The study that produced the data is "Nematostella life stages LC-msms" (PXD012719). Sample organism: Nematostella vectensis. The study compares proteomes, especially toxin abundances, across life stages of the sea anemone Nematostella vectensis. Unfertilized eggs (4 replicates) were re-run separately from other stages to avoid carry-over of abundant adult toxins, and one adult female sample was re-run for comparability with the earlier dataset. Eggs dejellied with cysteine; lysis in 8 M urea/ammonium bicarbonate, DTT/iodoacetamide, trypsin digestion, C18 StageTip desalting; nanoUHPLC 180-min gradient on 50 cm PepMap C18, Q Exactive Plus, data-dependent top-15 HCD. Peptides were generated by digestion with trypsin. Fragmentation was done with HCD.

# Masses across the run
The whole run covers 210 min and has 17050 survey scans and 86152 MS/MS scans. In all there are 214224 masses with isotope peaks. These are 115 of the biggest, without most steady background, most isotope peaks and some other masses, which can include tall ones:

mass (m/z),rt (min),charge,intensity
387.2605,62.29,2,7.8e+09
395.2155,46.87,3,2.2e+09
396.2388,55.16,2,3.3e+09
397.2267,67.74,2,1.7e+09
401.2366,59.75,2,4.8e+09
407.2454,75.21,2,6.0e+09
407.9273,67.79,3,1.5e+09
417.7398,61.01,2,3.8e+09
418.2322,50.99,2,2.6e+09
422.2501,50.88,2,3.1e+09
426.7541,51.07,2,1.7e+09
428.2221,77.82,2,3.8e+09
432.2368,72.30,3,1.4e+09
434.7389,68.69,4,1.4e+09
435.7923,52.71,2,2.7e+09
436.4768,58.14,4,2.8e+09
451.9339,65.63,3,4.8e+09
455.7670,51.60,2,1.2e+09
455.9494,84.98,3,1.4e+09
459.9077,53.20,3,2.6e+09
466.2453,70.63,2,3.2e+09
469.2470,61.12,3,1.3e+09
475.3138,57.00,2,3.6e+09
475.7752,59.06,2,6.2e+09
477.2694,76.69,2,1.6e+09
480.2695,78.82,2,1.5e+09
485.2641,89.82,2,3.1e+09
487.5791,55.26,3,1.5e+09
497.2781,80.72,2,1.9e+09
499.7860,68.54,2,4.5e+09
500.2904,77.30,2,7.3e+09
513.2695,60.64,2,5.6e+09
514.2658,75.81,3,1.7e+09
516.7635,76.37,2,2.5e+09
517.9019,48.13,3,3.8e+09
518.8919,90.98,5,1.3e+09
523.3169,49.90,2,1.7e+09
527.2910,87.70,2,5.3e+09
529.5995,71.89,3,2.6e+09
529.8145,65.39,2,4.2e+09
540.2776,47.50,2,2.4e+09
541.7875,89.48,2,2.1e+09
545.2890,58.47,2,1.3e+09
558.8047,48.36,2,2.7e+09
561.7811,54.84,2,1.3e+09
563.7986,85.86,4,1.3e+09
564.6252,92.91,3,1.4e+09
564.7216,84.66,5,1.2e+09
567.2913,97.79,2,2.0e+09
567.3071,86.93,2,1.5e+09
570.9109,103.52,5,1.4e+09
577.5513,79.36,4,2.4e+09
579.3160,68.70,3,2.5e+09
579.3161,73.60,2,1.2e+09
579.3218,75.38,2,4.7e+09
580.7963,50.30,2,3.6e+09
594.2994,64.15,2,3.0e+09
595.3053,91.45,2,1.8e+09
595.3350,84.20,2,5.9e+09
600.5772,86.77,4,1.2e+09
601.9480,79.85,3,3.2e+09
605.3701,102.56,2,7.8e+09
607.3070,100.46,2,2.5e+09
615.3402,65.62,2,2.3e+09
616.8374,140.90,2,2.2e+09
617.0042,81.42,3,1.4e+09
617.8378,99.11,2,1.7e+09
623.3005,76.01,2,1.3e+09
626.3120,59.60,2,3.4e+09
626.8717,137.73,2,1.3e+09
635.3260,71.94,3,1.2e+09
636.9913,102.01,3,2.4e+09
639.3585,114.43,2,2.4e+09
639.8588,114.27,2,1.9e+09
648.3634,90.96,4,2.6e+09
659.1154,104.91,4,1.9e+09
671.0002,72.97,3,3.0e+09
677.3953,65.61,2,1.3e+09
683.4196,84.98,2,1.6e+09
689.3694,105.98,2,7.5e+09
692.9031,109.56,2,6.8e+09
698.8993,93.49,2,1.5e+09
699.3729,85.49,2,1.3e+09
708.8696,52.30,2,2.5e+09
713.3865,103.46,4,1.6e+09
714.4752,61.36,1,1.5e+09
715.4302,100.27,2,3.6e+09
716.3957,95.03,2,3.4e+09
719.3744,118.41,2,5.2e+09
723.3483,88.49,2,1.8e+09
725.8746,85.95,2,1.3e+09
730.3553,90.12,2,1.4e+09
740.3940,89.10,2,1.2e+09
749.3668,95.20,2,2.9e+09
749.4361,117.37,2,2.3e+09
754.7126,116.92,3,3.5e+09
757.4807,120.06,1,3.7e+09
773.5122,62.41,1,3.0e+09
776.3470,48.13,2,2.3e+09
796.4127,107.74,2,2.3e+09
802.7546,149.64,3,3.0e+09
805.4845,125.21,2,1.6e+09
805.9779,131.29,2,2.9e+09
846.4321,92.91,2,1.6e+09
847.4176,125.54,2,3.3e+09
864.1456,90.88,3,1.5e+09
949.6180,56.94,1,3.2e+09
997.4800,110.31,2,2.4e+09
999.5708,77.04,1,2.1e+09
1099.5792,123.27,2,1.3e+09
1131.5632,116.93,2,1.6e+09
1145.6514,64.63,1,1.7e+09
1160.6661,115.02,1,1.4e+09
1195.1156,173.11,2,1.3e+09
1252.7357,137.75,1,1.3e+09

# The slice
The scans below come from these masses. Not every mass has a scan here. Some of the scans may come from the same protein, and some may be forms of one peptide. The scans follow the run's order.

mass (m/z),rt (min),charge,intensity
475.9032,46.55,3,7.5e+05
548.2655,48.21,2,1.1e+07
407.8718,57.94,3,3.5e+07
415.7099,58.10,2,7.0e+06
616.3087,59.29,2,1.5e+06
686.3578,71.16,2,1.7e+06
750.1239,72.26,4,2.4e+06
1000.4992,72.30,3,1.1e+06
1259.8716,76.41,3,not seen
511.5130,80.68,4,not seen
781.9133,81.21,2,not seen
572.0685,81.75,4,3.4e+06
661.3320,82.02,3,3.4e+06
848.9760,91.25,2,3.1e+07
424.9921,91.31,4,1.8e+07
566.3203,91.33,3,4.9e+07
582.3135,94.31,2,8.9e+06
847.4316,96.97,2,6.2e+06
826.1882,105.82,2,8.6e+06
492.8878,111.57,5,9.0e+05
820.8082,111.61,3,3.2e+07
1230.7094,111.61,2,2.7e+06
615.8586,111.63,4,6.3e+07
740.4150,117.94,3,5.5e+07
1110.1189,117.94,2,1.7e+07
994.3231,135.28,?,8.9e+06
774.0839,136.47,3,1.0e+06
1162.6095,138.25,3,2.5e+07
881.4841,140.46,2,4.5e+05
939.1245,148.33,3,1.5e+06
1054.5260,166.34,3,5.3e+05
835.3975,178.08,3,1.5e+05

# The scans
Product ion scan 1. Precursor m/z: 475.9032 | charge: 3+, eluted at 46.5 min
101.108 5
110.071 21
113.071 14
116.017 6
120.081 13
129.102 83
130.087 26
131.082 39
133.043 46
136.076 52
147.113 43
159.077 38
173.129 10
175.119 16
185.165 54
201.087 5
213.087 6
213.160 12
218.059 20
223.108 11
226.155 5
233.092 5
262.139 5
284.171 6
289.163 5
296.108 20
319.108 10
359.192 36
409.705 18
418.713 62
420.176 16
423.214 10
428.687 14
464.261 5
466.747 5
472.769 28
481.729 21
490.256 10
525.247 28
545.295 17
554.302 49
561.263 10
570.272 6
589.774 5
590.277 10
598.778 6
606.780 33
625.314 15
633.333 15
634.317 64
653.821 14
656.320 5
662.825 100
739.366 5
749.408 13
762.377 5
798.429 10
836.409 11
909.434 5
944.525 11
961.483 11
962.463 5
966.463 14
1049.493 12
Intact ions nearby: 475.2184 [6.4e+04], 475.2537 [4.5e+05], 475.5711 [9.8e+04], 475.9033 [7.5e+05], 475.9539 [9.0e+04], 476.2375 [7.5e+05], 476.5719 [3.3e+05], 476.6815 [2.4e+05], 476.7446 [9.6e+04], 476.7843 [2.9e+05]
Best hit: IVYSAEESKENR with an M+1 precursor, probability 99%
Ions assigned: {"185.17": "a(2)", "136.08": "imm Y", "606.78": "y(10)++", "525.25": "y(9)++", "481.73": "y(8)++", "175.12": "y(1)", "633.33": "y(5)", "1049.49": "y(9)", "213.16": "b(2)", "962.46": "y(8)", "762.38": "y(6)", "101.11": "imm K", "289.16": "y(2)", "656.32": "y(11)++"}

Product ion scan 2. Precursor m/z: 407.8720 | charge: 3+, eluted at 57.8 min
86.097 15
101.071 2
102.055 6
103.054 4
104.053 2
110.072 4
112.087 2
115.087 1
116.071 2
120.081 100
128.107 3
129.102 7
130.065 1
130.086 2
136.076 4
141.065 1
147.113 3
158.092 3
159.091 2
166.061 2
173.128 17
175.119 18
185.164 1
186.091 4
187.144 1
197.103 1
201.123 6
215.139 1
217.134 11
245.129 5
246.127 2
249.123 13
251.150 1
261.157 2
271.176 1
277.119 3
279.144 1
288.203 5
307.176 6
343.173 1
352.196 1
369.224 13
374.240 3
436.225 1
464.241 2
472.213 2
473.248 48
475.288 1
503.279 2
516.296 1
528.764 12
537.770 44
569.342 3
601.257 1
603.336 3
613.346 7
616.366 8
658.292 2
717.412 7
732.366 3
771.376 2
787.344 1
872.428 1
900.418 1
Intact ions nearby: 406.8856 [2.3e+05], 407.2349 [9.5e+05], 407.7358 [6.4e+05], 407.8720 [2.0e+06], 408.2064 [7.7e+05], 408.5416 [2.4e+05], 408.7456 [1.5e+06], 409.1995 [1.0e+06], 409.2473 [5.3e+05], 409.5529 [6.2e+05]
Best hit: FEGREEWLR, probability 99%
Ions assigned: {"120.08": "imm F", "473.25": "y(7)++", "537.77": "y(8)++", "175.12": "y(1)", "86.10": "imm L/I", "249.12": "a(2)", "528.76": "y(8)-H2O++", "102.06": "imm E", "288.20": "y(2)", "158.09": "y(1)-NH3", "732.37": "y(5)", "277.12": "b(2)", "112.09": "imm R-NH3", "159.09": "imm W", "472.21": "internal-EGRE", "464.24": "y(7)-H2O++", "271.18": "y(2)-NH3", "436.23": "y(6)-NH3++", "343.17": "internal-EGR"}

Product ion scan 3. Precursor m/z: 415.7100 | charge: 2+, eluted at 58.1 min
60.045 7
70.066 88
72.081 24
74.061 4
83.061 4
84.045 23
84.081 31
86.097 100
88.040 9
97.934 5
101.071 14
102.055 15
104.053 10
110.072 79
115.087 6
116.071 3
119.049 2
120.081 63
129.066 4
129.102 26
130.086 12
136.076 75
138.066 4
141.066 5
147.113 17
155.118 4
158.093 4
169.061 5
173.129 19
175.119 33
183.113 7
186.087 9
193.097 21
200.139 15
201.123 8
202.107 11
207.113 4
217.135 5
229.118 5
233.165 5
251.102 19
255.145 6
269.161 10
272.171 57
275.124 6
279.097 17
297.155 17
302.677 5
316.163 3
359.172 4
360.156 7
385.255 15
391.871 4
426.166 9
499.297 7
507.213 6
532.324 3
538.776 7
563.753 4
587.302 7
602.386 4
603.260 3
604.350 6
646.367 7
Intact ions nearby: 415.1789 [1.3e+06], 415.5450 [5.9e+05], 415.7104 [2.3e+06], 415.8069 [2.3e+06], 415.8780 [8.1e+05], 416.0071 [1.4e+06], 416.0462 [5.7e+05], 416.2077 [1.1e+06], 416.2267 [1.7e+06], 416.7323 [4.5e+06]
Best hit: unidentified

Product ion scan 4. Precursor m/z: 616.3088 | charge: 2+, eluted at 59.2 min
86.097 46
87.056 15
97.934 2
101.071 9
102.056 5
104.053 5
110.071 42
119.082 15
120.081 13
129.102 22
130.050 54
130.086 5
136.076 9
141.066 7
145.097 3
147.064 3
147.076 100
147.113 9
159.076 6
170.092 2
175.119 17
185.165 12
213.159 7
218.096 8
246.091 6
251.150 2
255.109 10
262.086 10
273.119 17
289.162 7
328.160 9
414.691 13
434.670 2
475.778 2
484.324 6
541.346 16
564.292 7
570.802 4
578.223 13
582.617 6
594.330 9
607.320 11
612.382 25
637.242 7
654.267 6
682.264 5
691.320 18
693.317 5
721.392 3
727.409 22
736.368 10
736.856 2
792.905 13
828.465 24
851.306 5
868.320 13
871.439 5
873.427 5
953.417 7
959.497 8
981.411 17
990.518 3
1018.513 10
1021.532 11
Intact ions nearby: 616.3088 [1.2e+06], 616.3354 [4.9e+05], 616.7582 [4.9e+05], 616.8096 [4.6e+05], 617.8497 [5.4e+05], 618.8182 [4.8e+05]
Best hit: GTNMTDAGPLVR, probability 99%
Ions assigned: {"86.10": "imm L/I", "612.38": "y(6)", "727.41": "y(7)", "175.12": "y(1)", "273.12": "b(3)", "541.35": "y(5)", "87.06": "imm N", "255.11": "b(3)-H2O", "959.50": "y(9)", "141.07": "b(2)-H2O", "159.08": "b(2)", "484.32": "y(4)", "104.05": "imm M"}

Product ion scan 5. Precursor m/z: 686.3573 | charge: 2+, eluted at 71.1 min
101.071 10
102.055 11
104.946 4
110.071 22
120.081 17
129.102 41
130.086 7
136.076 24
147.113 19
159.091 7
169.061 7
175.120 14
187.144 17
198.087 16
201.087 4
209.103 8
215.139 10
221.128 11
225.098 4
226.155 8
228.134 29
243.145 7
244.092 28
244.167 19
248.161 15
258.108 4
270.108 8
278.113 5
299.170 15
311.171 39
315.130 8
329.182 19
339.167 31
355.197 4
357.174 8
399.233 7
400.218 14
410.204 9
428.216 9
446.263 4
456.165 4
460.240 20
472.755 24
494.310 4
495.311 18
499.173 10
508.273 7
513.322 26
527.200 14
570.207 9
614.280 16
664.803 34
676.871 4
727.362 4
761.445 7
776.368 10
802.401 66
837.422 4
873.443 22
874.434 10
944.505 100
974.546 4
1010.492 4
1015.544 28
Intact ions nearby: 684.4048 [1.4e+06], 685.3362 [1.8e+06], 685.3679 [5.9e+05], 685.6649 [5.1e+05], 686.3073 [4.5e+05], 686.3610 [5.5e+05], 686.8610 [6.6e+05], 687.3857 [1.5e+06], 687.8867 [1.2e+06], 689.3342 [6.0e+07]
Best hit: EGGLAPSNSLDIAK, probability 90%
Ions assigned: {"944.51": "y(9)", "129.10": "y(1)-H2O", "339.17": "b(4)-H2O", "228.13": "internal-GGL", "244.09": "b(3)", "1015.54": "y(10)", "472.76": "y(9)++", "329.18": "a(4)", "147.11": "y(1)", "614.28": "internal-PSNSLD", "299.17": "internal-GGLA", "400.22": "a(5)", "102.06": "a(1)", "410.20": "b(5)-H2O", "428.22": "b(5)", "357.17": "b(4)", "169.06": "b(2)-H2O", "130.09": "y(1)-NH3", "508.27": "y(10)++", "446.26": "y(4)"}

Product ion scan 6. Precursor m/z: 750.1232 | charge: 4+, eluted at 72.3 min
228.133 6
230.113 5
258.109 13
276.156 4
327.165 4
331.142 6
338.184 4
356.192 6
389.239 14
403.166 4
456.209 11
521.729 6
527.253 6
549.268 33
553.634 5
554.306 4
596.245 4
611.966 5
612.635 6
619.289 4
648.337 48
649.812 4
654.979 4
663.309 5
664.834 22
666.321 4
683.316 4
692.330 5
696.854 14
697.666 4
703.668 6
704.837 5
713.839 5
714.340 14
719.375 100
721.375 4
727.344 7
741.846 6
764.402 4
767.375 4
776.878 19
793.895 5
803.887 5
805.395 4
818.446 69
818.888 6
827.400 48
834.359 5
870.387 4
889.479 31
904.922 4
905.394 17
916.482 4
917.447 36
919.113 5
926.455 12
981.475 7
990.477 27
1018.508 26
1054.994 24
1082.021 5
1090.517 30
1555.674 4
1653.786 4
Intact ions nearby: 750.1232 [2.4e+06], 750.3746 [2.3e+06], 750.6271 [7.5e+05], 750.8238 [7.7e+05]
Best hit: NLQTVHANSSYTHVTPTQEAVAVC(cam)LEK, probability 99%
Ions assigned: {"719.38": "y(6)", "818.45": "y(7)", "648.34": "y(5)", "827.40": "b(15)++", "917.45": "b(17)-H2O++", "549.27": "y(4)", "889.48": "y(8)", "1090.52": "b(20)++", "990.48": "b(18)++", "1018.51": "y(9)", "1054.99": "b(19)++", "776.88": "b(14)++", "389.24": "y(3)", "258.11": "internal-QE", "926.46": "b(17)++", "456.21": "internal-PTQE", "981.48": "b(18)-H2O++", "727.34": "b(13)++", "228.13": "b(2)", "703.67": "b(19)+++", "331.14": "internal-AVC(cam)", "818.89": "b(15)-NH3++", "356.19": "b(3)", "230.11": "internal-QT", "1653.79": "b(15)", "276.16": "y(2)", "403.17": "internal-C(cam)LE", "338.18": "b(3)-H2O", "764.40": "b(7)", "327.17": "internal-PTQ", "649.81": "b(12)-H2O++"}

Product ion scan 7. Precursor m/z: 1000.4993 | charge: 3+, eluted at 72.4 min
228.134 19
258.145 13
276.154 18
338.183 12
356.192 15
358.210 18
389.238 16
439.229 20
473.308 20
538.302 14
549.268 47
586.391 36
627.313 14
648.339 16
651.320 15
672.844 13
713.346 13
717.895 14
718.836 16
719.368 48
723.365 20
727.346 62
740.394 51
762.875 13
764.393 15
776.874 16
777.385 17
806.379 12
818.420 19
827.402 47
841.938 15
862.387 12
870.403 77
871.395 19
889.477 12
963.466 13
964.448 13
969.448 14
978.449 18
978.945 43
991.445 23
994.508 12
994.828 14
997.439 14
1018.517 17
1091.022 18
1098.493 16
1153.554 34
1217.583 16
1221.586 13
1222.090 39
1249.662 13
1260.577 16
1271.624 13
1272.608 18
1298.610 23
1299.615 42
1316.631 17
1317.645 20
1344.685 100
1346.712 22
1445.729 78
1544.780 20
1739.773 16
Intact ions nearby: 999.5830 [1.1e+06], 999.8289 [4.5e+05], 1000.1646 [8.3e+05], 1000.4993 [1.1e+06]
Best hit: NLQTVHANSSYTHVTPTQEAVAVC(cam)LEK with an M+2 precursor, probability 99%
Ions assigned: {"1344.69": "y(12)", "1445.73": "y(13)", "727.35": "b(13)++", "719.37": "y(6)", "827.40": "b(15)++", "549.27": "y(4)", "1299.62": "b(12)-H2O M+1", "1222.09": "y(22)++ M+1", "1298.61": "b(12)-H2O", "723.37": "y(13)++", "1544.78": "y(14)", "439.23": "b(4)-H2O", "1317.65": "b(12) M+1", "228.13": "b(2)", "276.15": "y(2)", "1316.63": "b(12)", "1018.52": "y(9)", "648.34": "y(5)", "776.87": "b(14)++", "389.24": "y(3)", "718.84": "b(13)-NH3++", "356.19": "b(3)", "764.39": "b(7)", "538.30": "b(5)-H2O", "1221.59": "y(22)++", "672.84": "y(12)++", "258.15": "y(2)-H2O", "889.48": "y(8)", "338.18": "b(3)-H2O"}

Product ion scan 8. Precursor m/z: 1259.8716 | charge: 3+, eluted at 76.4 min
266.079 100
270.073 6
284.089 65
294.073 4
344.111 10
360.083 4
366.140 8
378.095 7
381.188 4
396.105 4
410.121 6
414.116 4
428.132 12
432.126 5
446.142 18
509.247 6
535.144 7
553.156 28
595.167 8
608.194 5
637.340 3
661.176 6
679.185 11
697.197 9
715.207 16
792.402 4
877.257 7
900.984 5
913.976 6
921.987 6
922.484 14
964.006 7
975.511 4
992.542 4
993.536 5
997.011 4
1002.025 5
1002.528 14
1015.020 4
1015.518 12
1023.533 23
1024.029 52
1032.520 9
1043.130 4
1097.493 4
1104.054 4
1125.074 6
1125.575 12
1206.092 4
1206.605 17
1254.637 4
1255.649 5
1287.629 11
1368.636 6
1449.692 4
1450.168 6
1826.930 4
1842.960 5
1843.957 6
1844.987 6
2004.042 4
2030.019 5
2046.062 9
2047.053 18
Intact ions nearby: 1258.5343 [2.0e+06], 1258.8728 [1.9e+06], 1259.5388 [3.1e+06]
Best hit: no reliable match

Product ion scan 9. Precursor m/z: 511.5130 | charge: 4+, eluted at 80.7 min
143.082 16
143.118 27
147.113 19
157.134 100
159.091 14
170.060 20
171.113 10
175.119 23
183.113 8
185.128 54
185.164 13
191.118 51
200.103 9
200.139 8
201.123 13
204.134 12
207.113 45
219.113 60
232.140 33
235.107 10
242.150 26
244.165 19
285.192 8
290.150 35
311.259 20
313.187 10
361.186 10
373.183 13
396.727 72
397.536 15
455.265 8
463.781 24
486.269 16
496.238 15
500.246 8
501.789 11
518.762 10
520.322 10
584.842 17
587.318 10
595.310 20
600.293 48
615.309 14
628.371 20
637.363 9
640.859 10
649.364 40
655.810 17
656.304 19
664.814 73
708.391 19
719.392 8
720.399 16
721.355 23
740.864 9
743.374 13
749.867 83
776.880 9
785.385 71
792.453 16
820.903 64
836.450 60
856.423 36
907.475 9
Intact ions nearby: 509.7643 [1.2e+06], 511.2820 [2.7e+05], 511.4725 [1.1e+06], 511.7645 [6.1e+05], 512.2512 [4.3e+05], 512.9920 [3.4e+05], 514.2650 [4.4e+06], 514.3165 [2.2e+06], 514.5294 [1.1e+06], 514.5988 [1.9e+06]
Best hit: LAFAAAGIEYEDKRFEGR, probability 99%
Ions assigned: {"157.13": "a(2)", "749.87": "y(12)++", "664.81": "y(10)++", "396.73": "y(6)++", "785.39": "y(13)++", "820.90": "y(14)++", "219.11": "internal-AF", "185.13": "b(2)", "191.12": "internal-AF-CO", "600.29": "y(9)++", "856.42": "y(15)++", "290.15": "internal-AFA", "232.14": "y(2)", "143.12": "internal-GI-CO", "242.15": "internal-AGI", "175.12": "y(1)", "721.36": "y(11)++", "656.30": "y(10)-NH3++", "655.81": "y(10)-H2O++", "143.08": "internal-AA", "792.45": "y(6)", "313.19": "internal-AAGI", "518.76": "y(8)++", "171.11": "internal-GI", "361.19": "y(3)", "907.48": "y(7)", "200.10": "internal-AAG", "776.88": "y(13)-NH3++", "740.86": "y(12)-H2O++", "500.25": "y(12)+++"}

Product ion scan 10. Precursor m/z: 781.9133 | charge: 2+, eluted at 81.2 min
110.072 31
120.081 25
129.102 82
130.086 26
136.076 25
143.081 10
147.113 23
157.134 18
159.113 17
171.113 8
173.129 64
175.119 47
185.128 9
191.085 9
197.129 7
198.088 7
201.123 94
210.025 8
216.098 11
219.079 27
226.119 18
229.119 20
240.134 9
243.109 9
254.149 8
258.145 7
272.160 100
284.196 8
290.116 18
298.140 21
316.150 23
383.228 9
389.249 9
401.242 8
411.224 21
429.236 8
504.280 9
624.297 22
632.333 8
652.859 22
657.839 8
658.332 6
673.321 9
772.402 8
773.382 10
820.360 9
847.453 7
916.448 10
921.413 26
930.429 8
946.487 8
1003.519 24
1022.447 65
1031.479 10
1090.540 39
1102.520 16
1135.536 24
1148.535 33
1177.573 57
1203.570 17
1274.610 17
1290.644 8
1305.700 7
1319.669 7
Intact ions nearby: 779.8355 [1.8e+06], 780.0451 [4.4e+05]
Best hit: SIALSSGNSLQDTLR with an M+1 precursor, probability 99%
Ions assigned: {"272.16": "b(3)", "201.12": "b(2)", "173.13": "a(2)", "1177.57": "y(11)", "175.12": "y(1)", "1090.54": "y(10)", "1003.52": "y(9)", "1274.61": "b(13)", "389.25": "y(3)", "504.28": "y(4)", "946.49": "y(8)", "632.33": "y(5)", "772.40": "prec-H2O++", "254.15": "b(3)-H2O", "1290.64": "y(12)"}

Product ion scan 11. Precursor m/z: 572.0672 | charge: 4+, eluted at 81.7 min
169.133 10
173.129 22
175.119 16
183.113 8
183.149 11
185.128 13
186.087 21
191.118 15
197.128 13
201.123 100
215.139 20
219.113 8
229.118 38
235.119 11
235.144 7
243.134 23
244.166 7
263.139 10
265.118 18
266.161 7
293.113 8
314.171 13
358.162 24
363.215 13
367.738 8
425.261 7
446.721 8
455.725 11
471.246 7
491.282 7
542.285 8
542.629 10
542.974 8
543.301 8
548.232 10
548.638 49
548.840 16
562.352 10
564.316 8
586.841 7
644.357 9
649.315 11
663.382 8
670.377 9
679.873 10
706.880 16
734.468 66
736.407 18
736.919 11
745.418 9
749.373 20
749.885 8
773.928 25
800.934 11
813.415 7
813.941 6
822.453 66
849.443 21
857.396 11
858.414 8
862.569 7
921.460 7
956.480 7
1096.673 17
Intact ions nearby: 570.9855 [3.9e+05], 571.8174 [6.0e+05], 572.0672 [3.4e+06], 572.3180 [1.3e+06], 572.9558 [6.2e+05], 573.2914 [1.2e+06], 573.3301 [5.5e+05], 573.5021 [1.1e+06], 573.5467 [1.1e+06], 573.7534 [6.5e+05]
Best hit: DLELAVPGTYEPHKPVIHIR with an M+1 precursor, probability 99%
Ions assigned: {"201.12": "a(2)", "822.45": "y(14)++", "734.47": "y(6)", "548.64": "y(14)+++", "229.12": "b(2)", "773.93": "y(13)++", "358.16": "b(3)", "243.13": "internal-LE", "215.14": "internal-LE-CO", "265.12": "internal-TY", "736.41": "y(12)-H2O++", "1096.67": "y(9)", "548.84": "y(9)++", "175.12": "y(1)", "197.13": "internal-VP", "314.17": "internal-ELA", "363.22": "internal-PHK", "185.13": "internal-LA", "235.12": "internal-PH", "548.23": "internal-PGTYE", "169.13": "internal-VP-CO", "745.42": "y(12)++", "367.74": "y(6)++", "542.29": "b(5)", "293.11": "internal-YE", "471.25": "b(4)", "266.16": "internal-HK", "862.57": "y(7)", "425.26": "y(3)", "813.94": "y(14)-NH3++"}

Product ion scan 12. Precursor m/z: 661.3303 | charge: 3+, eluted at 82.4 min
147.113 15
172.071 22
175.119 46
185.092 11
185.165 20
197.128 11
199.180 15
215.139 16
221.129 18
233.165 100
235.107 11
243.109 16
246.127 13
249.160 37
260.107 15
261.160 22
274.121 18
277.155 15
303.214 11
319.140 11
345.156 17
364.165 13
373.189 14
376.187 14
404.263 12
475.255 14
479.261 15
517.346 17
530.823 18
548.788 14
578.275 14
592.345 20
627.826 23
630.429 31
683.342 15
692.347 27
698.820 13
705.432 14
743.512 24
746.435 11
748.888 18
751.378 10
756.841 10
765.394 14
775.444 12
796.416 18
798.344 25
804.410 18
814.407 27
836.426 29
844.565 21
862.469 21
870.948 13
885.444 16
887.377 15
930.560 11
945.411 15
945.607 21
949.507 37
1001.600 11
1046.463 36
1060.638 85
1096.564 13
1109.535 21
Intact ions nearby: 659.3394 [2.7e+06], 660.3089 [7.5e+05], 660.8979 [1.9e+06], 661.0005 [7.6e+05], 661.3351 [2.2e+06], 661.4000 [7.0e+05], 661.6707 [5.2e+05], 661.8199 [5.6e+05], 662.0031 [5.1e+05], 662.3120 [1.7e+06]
Best hit: GNFADDSATTAAIEAASIKK with an M+1 precursor, probability 80%; else anything else, probability 20%
Ions assigned: {"172.07": "b(2)", "796.42": "y(16)++", "147.11": "y(1)", "930.56": "y(9)", "1001.60": "y(10)", "746.44": "y(7)", "319.14": "b(3)"}

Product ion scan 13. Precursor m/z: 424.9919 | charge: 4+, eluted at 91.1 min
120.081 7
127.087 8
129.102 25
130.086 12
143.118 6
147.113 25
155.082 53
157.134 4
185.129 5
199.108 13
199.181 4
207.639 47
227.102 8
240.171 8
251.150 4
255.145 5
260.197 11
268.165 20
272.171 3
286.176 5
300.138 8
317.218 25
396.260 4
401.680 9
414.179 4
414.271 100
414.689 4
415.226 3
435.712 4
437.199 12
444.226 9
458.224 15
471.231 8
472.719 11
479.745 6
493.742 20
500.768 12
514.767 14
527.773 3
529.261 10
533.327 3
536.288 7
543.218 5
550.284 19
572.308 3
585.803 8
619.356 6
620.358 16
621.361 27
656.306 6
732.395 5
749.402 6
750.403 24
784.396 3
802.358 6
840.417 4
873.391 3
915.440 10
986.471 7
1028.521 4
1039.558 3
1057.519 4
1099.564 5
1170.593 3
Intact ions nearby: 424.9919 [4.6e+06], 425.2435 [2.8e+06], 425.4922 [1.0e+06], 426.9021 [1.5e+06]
Best hit: MKEFHELIAAIPGIK, probability 99%
Ions assigned: {"414.27": "y(4)", "155.08": "internal-PG", "207.64": "y(4)++", "129.10": "y(1)-H2O", "147.11": "y(1)", "317.22": "y(3)", "268.17": "internal-IPG", "550.28": "b(9)++", "458.22": "b(7)++", "514.77": "b(8)++", "130.09": "y(1)-NH3", "260.20": "y(2)", "915.44": "b(7)", "401.68": "b(6)++", "127.09": "internal-PG-CO", "585.80": "b(10)++", "120.08": "imm F", "802.36": "b(6)", "1099.56": "b(9)", "543.22": "internal-EFHE", "185.13": "internal-IA", "396.26": "y(4)-H2O", "1028.52": "b(8)", "414.18": "internal-EFH", "157.13": "internal-IA-CO", "1170.59": "b(10)"}

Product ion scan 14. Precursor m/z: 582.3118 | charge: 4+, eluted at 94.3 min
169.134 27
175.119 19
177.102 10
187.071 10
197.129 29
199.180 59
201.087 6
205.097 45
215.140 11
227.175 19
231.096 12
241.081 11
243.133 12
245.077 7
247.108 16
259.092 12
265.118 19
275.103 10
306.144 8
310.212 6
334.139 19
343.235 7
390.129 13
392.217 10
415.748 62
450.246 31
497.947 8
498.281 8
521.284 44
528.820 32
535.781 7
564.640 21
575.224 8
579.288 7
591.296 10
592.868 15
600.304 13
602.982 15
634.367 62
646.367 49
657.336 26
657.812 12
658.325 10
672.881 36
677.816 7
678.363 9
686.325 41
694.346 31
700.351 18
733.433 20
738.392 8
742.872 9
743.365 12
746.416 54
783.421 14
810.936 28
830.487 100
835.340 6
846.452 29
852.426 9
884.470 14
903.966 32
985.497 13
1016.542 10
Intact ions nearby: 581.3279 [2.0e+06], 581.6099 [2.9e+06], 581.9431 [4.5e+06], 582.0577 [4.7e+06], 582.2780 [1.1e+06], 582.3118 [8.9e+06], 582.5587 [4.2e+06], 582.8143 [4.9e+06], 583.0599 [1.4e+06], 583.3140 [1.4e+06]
Best hit: LLEYDAEFC(cam)KPLGFRPLTR with an M+1 precursor, probability 90%
Ions assigned: {"199.18": "a(2)", "746.42": "y(12)++", "672.88": "y(11)++", "528.82": "y(9)++", "903.97": "y(15)++", "846.45": "y(14)++", "810.94": "y(13)++", "657.34": "y(16)+++", "564.64": "y(14)+++", "227.18": "b(2)", "175.12": "y(1)", "700.35": "y(17)+++", "592.87": "y(10)++", "602.98": "y(15)+++", "985.50": "y(16)++", "497.95": "y(12)+++", "498.28": "y(12)+++ M+1"}

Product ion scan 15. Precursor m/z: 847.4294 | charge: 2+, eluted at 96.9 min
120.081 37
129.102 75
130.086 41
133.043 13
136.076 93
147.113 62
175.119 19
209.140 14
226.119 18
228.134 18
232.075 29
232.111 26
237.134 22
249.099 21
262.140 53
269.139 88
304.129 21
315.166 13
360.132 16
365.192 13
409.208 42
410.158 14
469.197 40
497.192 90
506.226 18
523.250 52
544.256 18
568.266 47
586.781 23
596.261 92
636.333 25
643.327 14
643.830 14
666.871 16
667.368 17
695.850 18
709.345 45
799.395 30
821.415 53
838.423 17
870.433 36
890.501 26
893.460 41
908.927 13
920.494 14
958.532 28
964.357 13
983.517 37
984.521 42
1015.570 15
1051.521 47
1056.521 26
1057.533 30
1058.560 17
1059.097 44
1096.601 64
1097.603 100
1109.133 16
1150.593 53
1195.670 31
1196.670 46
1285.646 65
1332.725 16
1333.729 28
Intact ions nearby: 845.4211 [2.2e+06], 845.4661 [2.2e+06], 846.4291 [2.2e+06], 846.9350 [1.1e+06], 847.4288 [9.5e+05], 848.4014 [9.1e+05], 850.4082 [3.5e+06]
Best hit: AAGMNVVMVPEAYVSR, probability 90%
Ions assigned: {"136.08": "imm Y", "1150.59": "y(10)", "821.42": "y(7)", "1051.52": "y(9)", "175.12": "y(1)", "544.26": "b(6)", "838.42": "prec-H2O++", "920.49": "y(8)", "643.33": "b(7)"}
Apparently also in the isolation window: AC(cam)QHVILAYLNFDK/2 at m/z 846.43, with y(1) 147.11, b(2) 232.08, y(2) 262.14, b(3) 360.13, y(3) 409.21, b(4) 497.19, y(4) 523.25, b(5) 596.26, y(5) 636.33, b(6) 709.35, y(6) 799.40, y(7) 870.43, b(8) 893.46, y(8) 983.52, y(9) 1096.60, y(10) 1195.67, y(11) 1332.73

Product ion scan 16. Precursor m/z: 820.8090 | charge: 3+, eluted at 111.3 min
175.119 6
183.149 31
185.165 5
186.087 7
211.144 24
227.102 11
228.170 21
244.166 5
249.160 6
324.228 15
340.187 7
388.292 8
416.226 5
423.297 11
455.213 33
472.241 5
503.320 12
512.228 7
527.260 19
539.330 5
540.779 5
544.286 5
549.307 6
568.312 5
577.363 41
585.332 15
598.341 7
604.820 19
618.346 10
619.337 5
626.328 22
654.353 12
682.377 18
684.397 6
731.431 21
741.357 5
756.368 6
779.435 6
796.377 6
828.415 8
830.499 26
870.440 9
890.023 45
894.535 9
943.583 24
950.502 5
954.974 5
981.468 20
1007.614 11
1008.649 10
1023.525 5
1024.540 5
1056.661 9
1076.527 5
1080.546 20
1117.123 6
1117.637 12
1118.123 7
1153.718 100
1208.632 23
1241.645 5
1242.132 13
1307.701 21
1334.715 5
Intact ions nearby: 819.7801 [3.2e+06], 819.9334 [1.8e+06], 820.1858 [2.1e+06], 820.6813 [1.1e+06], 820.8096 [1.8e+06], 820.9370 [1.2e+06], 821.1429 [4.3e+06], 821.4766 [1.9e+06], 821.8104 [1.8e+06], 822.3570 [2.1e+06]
Best hit: VKPELDPPFGQVPLLVIDDKIK, probability 99%
Ions assigned: {"1153.72": "y(10)", "890.02": "y(16)++", "577.36": "y(10)++", "455.21": "internal-PELD", "830.50": "y(7)", "943.58": "y(8)", "211.14": "b(2)-NH3", "1208.63": "b(11)", "626.33": "internal-PPFGQV", "1307.70": "b(12)", "731.43": "y(6)", "228.17": "b(2)", "527.26": "internal-PPFGQ", "604.82": "b(11)++", "682.38": "b(6)", "324.23": "internal-PLL", "503.32": "y(4)", "654.35": "b(12)++", "227.10": "internal-PE", "423.30": "internal-VPLL", "618.35": "y(5)", "1056.66": "y(9)", "388.29": "y(3)", "186.09": "internal-GQ", "340.19": "internal-PEL", "1117.12": "y(20)++", "779.44": "b(7)", "472.24": "internal-IDDK"}

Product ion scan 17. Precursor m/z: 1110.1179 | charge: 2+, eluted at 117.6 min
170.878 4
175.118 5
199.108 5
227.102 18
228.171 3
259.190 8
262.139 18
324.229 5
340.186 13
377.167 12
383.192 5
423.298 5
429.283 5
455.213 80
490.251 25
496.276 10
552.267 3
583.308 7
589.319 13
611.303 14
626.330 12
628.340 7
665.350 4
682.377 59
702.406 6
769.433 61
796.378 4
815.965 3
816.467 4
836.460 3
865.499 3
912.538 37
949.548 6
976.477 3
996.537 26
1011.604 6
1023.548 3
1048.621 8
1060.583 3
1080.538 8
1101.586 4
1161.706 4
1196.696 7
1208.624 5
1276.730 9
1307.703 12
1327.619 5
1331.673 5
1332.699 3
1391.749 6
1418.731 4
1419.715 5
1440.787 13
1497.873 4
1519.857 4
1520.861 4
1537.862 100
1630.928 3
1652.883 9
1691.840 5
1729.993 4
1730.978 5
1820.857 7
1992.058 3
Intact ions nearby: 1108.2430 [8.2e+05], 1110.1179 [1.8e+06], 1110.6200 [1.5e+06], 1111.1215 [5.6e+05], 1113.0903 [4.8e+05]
Against scan 16, this peptide measures about 241.18 Da lighter. The peaks in common include that scan's b(2), b(6), b(11) and b(12). Shifted by that mass: scan 16's y(4) to 262.14 (y(2) here), y(5) to 377.17 (y(3) here), y(6) to 490.25 (y(4) here), y(7) to 589.32 (y(5) here), y(8) to 702.41 (y(6) here).
Best hit: VKPELDPPFGQVPLLVIDDK, probability 99%
Ions assigned: {"1537.86": "y(14)", "455.21": "internal-PELD", "769.43": "y(14)++", "682.38": "b(6)", "912.54": "y(8)", "996.54": "y(18)++", "490.25": "y(4)", "262.14": "y(2)", "227.10": "internal-PE", "340.19": "internal-PEL", "589.32": "y(5)", "1307.70": "b(12)", "626.33": "internal-PPFGQV", "377.17": "y(3)", "1652.88": "y(15)", "1196.70": "y(11)", "1011.60": "y(9)", "702.41": "y(6)", "199.11": "internal-PE-CO", "324.23": "internal-PLL", "1208.62": "b(11)", "423.30": "internal-VPLL", "1729.99": "b(16)", "1520.86": "y(14)-H2O M+1", "1519.86": "y(14)-H2O", "665.35": "b(6)-NH3", "816.47": "b(15)++ M+1", "1992.06": "y(18)", "1630.93": "b(15)", "228.17": "b(2)", "865.50": "b(16)++", "1060.58": "y(19)++", "815.97": "b(15)++", "1023.55": "b(9)", "552.27": "internal-PELDP"}

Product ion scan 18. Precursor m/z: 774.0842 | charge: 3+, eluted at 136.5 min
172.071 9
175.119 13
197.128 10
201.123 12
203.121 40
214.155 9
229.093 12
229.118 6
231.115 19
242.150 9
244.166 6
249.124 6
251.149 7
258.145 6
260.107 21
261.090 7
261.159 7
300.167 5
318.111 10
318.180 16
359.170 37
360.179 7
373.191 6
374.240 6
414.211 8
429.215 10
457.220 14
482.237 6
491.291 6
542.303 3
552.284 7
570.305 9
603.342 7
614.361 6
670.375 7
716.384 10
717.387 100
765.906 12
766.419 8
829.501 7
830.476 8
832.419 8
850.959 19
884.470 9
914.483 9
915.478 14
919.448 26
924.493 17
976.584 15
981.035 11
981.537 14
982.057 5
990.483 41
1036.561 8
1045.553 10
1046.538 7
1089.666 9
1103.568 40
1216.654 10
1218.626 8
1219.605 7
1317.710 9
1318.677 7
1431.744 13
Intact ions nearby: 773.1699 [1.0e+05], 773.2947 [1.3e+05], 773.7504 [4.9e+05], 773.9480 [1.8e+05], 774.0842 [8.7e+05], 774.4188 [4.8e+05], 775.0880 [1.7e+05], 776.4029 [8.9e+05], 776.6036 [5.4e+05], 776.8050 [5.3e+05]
Best hit: VMQLFGLVNTLLASDPETSKR with an M+1 precursor, probability 99%
Ions assigned: {"717.39": "y(6)", "990.48": "y(9)", "203.12": "a(2)", "1103.57": "y(10)", "359.17": "b(3)", "919.45": "y(8)", "260.11": "internal-MQ", "231.12": "b(2)", "850.96": "y(16)++", "924.49": "y(17)++", "318.18": "internal-LFG", "915.48": "y(17)-H2O++", "981.54": "y(18)++ M+1", "175.12": "y(1)", "1431.74": "y(13)", "765.91": "y(14)++", "981.04": "y(18)++", "716.38": "y(13)++", "1216.65": "b(11)", "242.15": "internal-QL", "214.16": "internal-QL-CO", "1317.71": "y(12)", "1036.56": "y(19)-NH3++", "832.42": "y(7)", "261.16": "internal-LF", "552.28": "y(10)++", "373.19": "internal-MQL", "491.29": "y(4)"}

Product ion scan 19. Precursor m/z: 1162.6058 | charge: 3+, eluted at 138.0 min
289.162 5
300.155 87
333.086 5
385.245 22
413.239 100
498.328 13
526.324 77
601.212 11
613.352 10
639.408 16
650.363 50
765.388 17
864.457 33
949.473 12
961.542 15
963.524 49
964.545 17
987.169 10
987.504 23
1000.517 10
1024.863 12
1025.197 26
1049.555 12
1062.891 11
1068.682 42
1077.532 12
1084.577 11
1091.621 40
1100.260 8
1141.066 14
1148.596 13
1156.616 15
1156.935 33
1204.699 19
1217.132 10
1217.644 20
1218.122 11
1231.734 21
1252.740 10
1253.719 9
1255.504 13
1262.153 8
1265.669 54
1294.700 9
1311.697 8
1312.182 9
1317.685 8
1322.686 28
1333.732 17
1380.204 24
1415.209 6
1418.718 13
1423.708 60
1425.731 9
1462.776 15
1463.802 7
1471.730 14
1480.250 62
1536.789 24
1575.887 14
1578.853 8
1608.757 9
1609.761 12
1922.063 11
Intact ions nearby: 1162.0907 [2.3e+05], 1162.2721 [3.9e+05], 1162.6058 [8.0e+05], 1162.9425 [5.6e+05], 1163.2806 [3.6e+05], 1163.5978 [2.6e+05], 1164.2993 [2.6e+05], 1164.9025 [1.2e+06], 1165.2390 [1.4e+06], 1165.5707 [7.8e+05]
Best hit: none found

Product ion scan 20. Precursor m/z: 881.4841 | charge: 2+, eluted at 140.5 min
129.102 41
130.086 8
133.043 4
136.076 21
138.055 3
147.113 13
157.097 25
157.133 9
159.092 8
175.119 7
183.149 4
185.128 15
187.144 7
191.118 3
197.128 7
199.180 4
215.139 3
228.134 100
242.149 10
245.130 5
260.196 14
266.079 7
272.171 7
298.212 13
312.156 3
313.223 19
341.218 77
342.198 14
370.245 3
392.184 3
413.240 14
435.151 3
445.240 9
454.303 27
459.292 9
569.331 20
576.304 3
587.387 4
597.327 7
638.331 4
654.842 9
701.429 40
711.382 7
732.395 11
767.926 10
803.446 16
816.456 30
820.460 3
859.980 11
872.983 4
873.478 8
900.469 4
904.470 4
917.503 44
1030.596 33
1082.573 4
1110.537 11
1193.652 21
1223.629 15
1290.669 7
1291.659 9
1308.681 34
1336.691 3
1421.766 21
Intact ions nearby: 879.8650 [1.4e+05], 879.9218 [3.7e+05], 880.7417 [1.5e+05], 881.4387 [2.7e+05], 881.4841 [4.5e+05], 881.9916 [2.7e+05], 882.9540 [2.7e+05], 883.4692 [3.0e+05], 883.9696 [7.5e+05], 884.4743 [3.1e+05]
Best hit: ALIQILTELEYSGVGR, probability 60%; else anything else, probability 40%
Ions assigned: {"136.08": "imm Y", "185.13": "b(2)", "1223.63": "y(11)", "298.21": "b(3)", "1110.54": "y(10)", "157.13": "a(2)", "175.12": "y(1)", "638.33": "y(6)", "872.98": "prec-NH3++", "1336.69": "y(12)"}

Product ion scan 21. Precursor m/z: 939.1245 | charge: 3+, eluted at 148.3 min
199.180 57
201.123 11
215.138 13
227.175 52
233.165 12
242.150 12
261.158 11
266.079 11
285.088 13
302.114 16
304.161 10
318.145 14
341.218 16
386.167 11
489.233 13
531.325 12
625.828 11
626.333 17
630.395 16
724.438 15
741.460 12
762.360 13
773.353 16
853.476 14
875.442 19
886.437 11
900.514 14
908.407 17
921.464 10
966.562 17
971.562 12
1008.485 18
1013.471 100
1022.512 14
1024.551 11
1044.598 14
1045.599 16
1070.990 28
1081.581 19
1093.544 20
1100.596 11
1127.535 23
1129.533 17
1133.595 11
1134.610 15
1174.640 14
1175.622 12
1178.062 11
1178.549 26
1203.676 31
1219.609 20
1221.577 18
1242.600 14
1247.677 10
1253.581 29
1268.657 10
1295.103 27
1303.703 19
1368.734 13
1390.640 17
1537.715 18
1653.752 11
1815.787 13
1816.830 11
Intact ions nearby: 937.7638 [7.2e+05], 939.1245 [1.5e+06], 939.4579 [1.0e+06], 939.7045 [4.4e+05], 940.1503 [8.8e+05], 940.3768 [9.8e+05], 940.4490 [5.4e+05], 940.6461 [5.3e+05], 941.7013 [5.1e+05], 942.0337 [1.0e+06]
Best hit: LLFSTIDPIYDFHC(cam)AFLSELEER, probability 99%
Ions assigned: {"1013.47": "y(16)++", "199.18": "a(2)", "227.18": "b(2)", "1253.58": "y(10)", "1070.99": "y(17)++", "1295.10": "y(21)++", "1127.54": "y(18)++", "1093.54": "y(9)", "875.44": "y(7)", "1537.72": "y(12)", "1221.58": "y(20)++", "908.41": "y(14)++", "1390.64": "y(11)", "1022.51": "y(8)", "215.14": "internal-TI", "762.36": "y(6)", "489.23": "internal-DPIY", "1815.79": "y(14)", "233.17": "internal-LF-CO", "201.12": "internal-LS", "1178.06": "y(19)++", "261.16": "internal-LF", "304.16": "y(2)"}

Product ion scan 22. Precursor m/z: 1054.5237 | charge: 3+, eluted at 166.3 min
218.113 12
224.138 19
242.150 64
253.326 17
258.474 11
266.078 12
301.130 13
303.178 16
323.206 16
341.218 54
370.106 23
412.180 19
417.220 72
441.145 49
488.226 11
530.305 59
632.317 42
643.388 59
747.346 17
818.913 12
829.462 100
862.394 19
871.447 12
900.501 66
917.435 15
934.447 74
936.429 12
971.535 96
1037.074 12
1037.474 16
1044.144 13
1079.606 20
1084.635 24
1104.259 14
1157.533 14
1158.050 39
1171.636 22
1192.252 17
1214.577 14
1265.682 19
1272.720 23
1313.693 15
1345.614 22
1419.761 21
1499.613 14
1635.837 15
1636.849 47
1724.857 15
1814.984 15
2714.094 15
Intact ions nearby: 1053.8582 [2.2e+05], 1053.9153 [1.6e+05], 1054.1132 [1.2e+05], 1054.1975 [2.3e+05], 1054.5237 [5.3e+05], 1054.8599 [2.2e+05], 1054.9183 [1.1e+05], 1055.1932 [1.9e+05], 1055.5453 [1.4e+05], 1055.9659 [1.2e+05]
Best hit: HYFALSTNPGEQFFTFTSLAAWLLNQR with an M+2 precursor, probability 85%; else HYFALSTNPGEQ(deam)FFTFTSLAAWLLNQR with an M+1 precursor, probability 10%
Ions assigned, taking the likeliest candidate: {"829.46": "y(6)", "971.54": "y(8)", "934.45": "b(8)", "417.22": "y(3)", "900.50": "y(7)", "643.39": "y(5)", "530.31": "y(4)", "341.22": "internal-LLN", "632.32": "b(5)", "1084.64": "y(9)", "1272.72": "y(11)", "1171.64": "y(10)", "1345.61": "b(12)", "1419.76": "y(12)", "862.39": "b(15)-NH3++", "412.18": "internal-PGEQ", "303.18": "y(2)", "1814.98": "y(15)", "1157.53": "b(21)-NH3++", "301.13": "b(2)"}

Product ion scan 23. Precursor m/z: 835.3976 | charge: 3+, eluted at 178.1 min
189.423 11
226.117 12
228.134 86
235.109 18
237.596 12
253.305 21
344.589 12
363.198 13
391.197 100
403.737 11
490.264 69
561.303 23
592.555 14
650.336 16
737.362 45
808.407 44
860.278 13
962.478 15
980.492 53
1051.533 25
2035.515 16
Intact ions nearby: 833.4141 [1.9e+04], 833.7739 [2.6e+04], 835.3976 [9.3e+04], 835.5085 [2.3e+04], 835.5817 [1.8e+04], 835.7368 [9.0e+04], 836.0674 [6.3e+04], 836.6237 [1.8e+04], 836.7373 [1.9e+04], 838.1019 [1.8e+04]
Best hit: no confident match

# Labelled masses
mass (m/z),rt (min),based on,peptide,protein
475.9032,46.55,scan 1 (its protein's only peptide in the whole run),IVYSAEESKENR with an M+1 precursor,"FERM, RhoGEF and pleckstrin domain-containing protein 2 (A7SRN5) (rests on one peptide)"
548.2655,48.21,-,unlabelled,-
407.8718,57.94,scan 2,FEGREEWLR,Glutathione transferase (A7SCI4)
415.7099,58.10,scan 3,unlabelled,-
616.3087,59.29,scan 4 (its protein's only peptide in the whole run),GTNMTDAGPLVR,Intraflagellar transport protein 57 homolog (A7RYI7) (rests on one peptide)
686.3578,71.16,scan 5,EGGLAPSNSLDIAK,a variant or close relative of Glutathione transferase (A7SCI4)
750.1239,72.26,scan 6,NLQTVHANSSYTHVTPTQEAVAVC(cam)LEK,Aminotransferase class I/classII large domain-containing protein (A7SQB8)
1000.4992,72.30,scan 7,NLQTVHANSSYTHVTPTQEAVAVC(cam)LEK with an M+2 precursor,Aminotransferase class I/classII large domain-containing protein (A7SQB8)
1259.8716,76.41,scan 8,unlabelled,-
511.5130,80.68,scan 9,LAFAAAGIEYEDKRFEGR,Glutathione transferase (A7SCI4)
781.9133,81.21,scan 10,SIALSSGNSLQDTLR with an M+1 precursor,Serine/threonine-protein kinase TOR (A7RU99)
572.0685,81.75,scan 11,DLELAVPGTYEPHKPVIHIR with an M+1 precursor,Serine/threonine-protein kinase TOR (A7RU99)
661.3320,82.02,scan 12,GNFADDSATTAAIEAASIKK with an M+1 precursor (uncertain),"Serine/threonine-protein kinase TOR (A7RU99), if the peptide is right"
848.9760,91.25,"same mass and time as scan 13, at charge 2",MKEFHELIAAIPGIK,Glutathione transferase (A7SCI4)
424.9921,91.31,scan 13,MKEFHELIAAIPGIK,Glutathione transferase (A7SCI4)
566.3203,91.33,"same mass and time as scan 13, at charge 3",MKEFHELIAAIPGIK,Glutathione transferase (A7SCI4)
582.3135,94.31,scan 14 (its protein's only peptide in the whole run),LLEYDAEFC(cam)KPLGFRPLTR with an M+1 precursor,Intraflagellar transport protein 57 homolog (A7RYI7) (rests on one peptide)
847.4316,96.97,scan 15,AAGMNVVMVPEAYVSR,pseudouridine 5'-phosphatase (A7SM45)
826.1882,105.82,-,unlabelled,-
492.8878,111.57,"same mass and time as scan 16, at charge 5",VKPELDPPFGQVPLLVIDDKIK,Glutathione transferase (A7SCI4)
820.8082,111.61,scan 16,VKPELDPPFGQVPLLVIDDKIK,Glutathione transferase (A7SCI4)
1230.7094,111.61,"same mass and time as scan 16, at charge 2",VKPELDPPFGQVPLLVIDDKIK,Glutathione transferase (A7SCI4)
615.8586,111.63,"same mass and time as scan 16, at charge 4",VKPELDPPFGQVPLLVIDDKIK,Glutathione transferase (A7SCI4)
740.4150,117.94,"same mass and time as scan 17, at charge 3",VKPELDPPFGQVPLLVIDDK,Glutathione transferase (A7SCI4)
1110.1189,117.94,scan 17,VKPELDPPFGQVPLLVIDDK,Glutathione transferase (A7SCI4)
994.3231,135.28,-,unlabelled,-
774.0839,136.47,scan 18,VMQLFGLVNTLLASDPETSKR with an M+1 precursor,Serine/threonine-protein kinase TOR (A7RU99)
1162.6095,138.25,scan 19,unlabelled,-
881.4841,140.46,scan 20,ALIQILTELEYSGVGR (uncertain),"Serine/threonine-protein kinase TOR (A7RU99), if the peptide is right"
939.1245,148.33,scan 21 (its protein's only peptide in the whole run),LLFSTIDPIYDFHC(cam)AFLSELEER,"FERM, RhoGEF and pleckstrin domain-containing protein 2 (A7SRN5) (rests on one peptide)"
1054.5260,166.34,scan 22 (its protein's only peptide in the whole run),HYFALSTNPGEQFFTFTSLAAWLLNQR with an M+2 precursor,Intraflagellar transport protein 57 homolog (A7RYI7) (rests on one peptide)
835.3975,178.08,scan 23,unlabelled,-

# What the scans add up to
- Scans 1 and 21: 2 peptides of FERM, RhoGEF and pleckstrin domain-containing protein 2 (NEMVEDRAFT_v1g216385, A7SRN5). These scans cover residues 505-516 and 740-762 of its 1253 residues.
- Scans 2, 5, 9, 13, 16 and 17: 6 peptides of Glutathione transferase (NEMVEDRAFT_v1g113255, A7SCI4) or of its close relatives.
- Scans 4, 14 and 22: 3 peptides of Intraflagellar transport protein 57 homolog (NEMVEDRAFT_v1g232450, A7RYI7). These scans cover residues 10-55 and 324-335 of its 389 residues.
- Scans 10, 11 and 18: 3 peptides of Serine/threonine-protein kinase TOR (NEMVEDRAFT_v1g162805, A7RU99). These scans cover residues 1820-1834, 2064-2083 and 2127-2147 of its 2475 residues. Scans 12 and 20 may belong here too.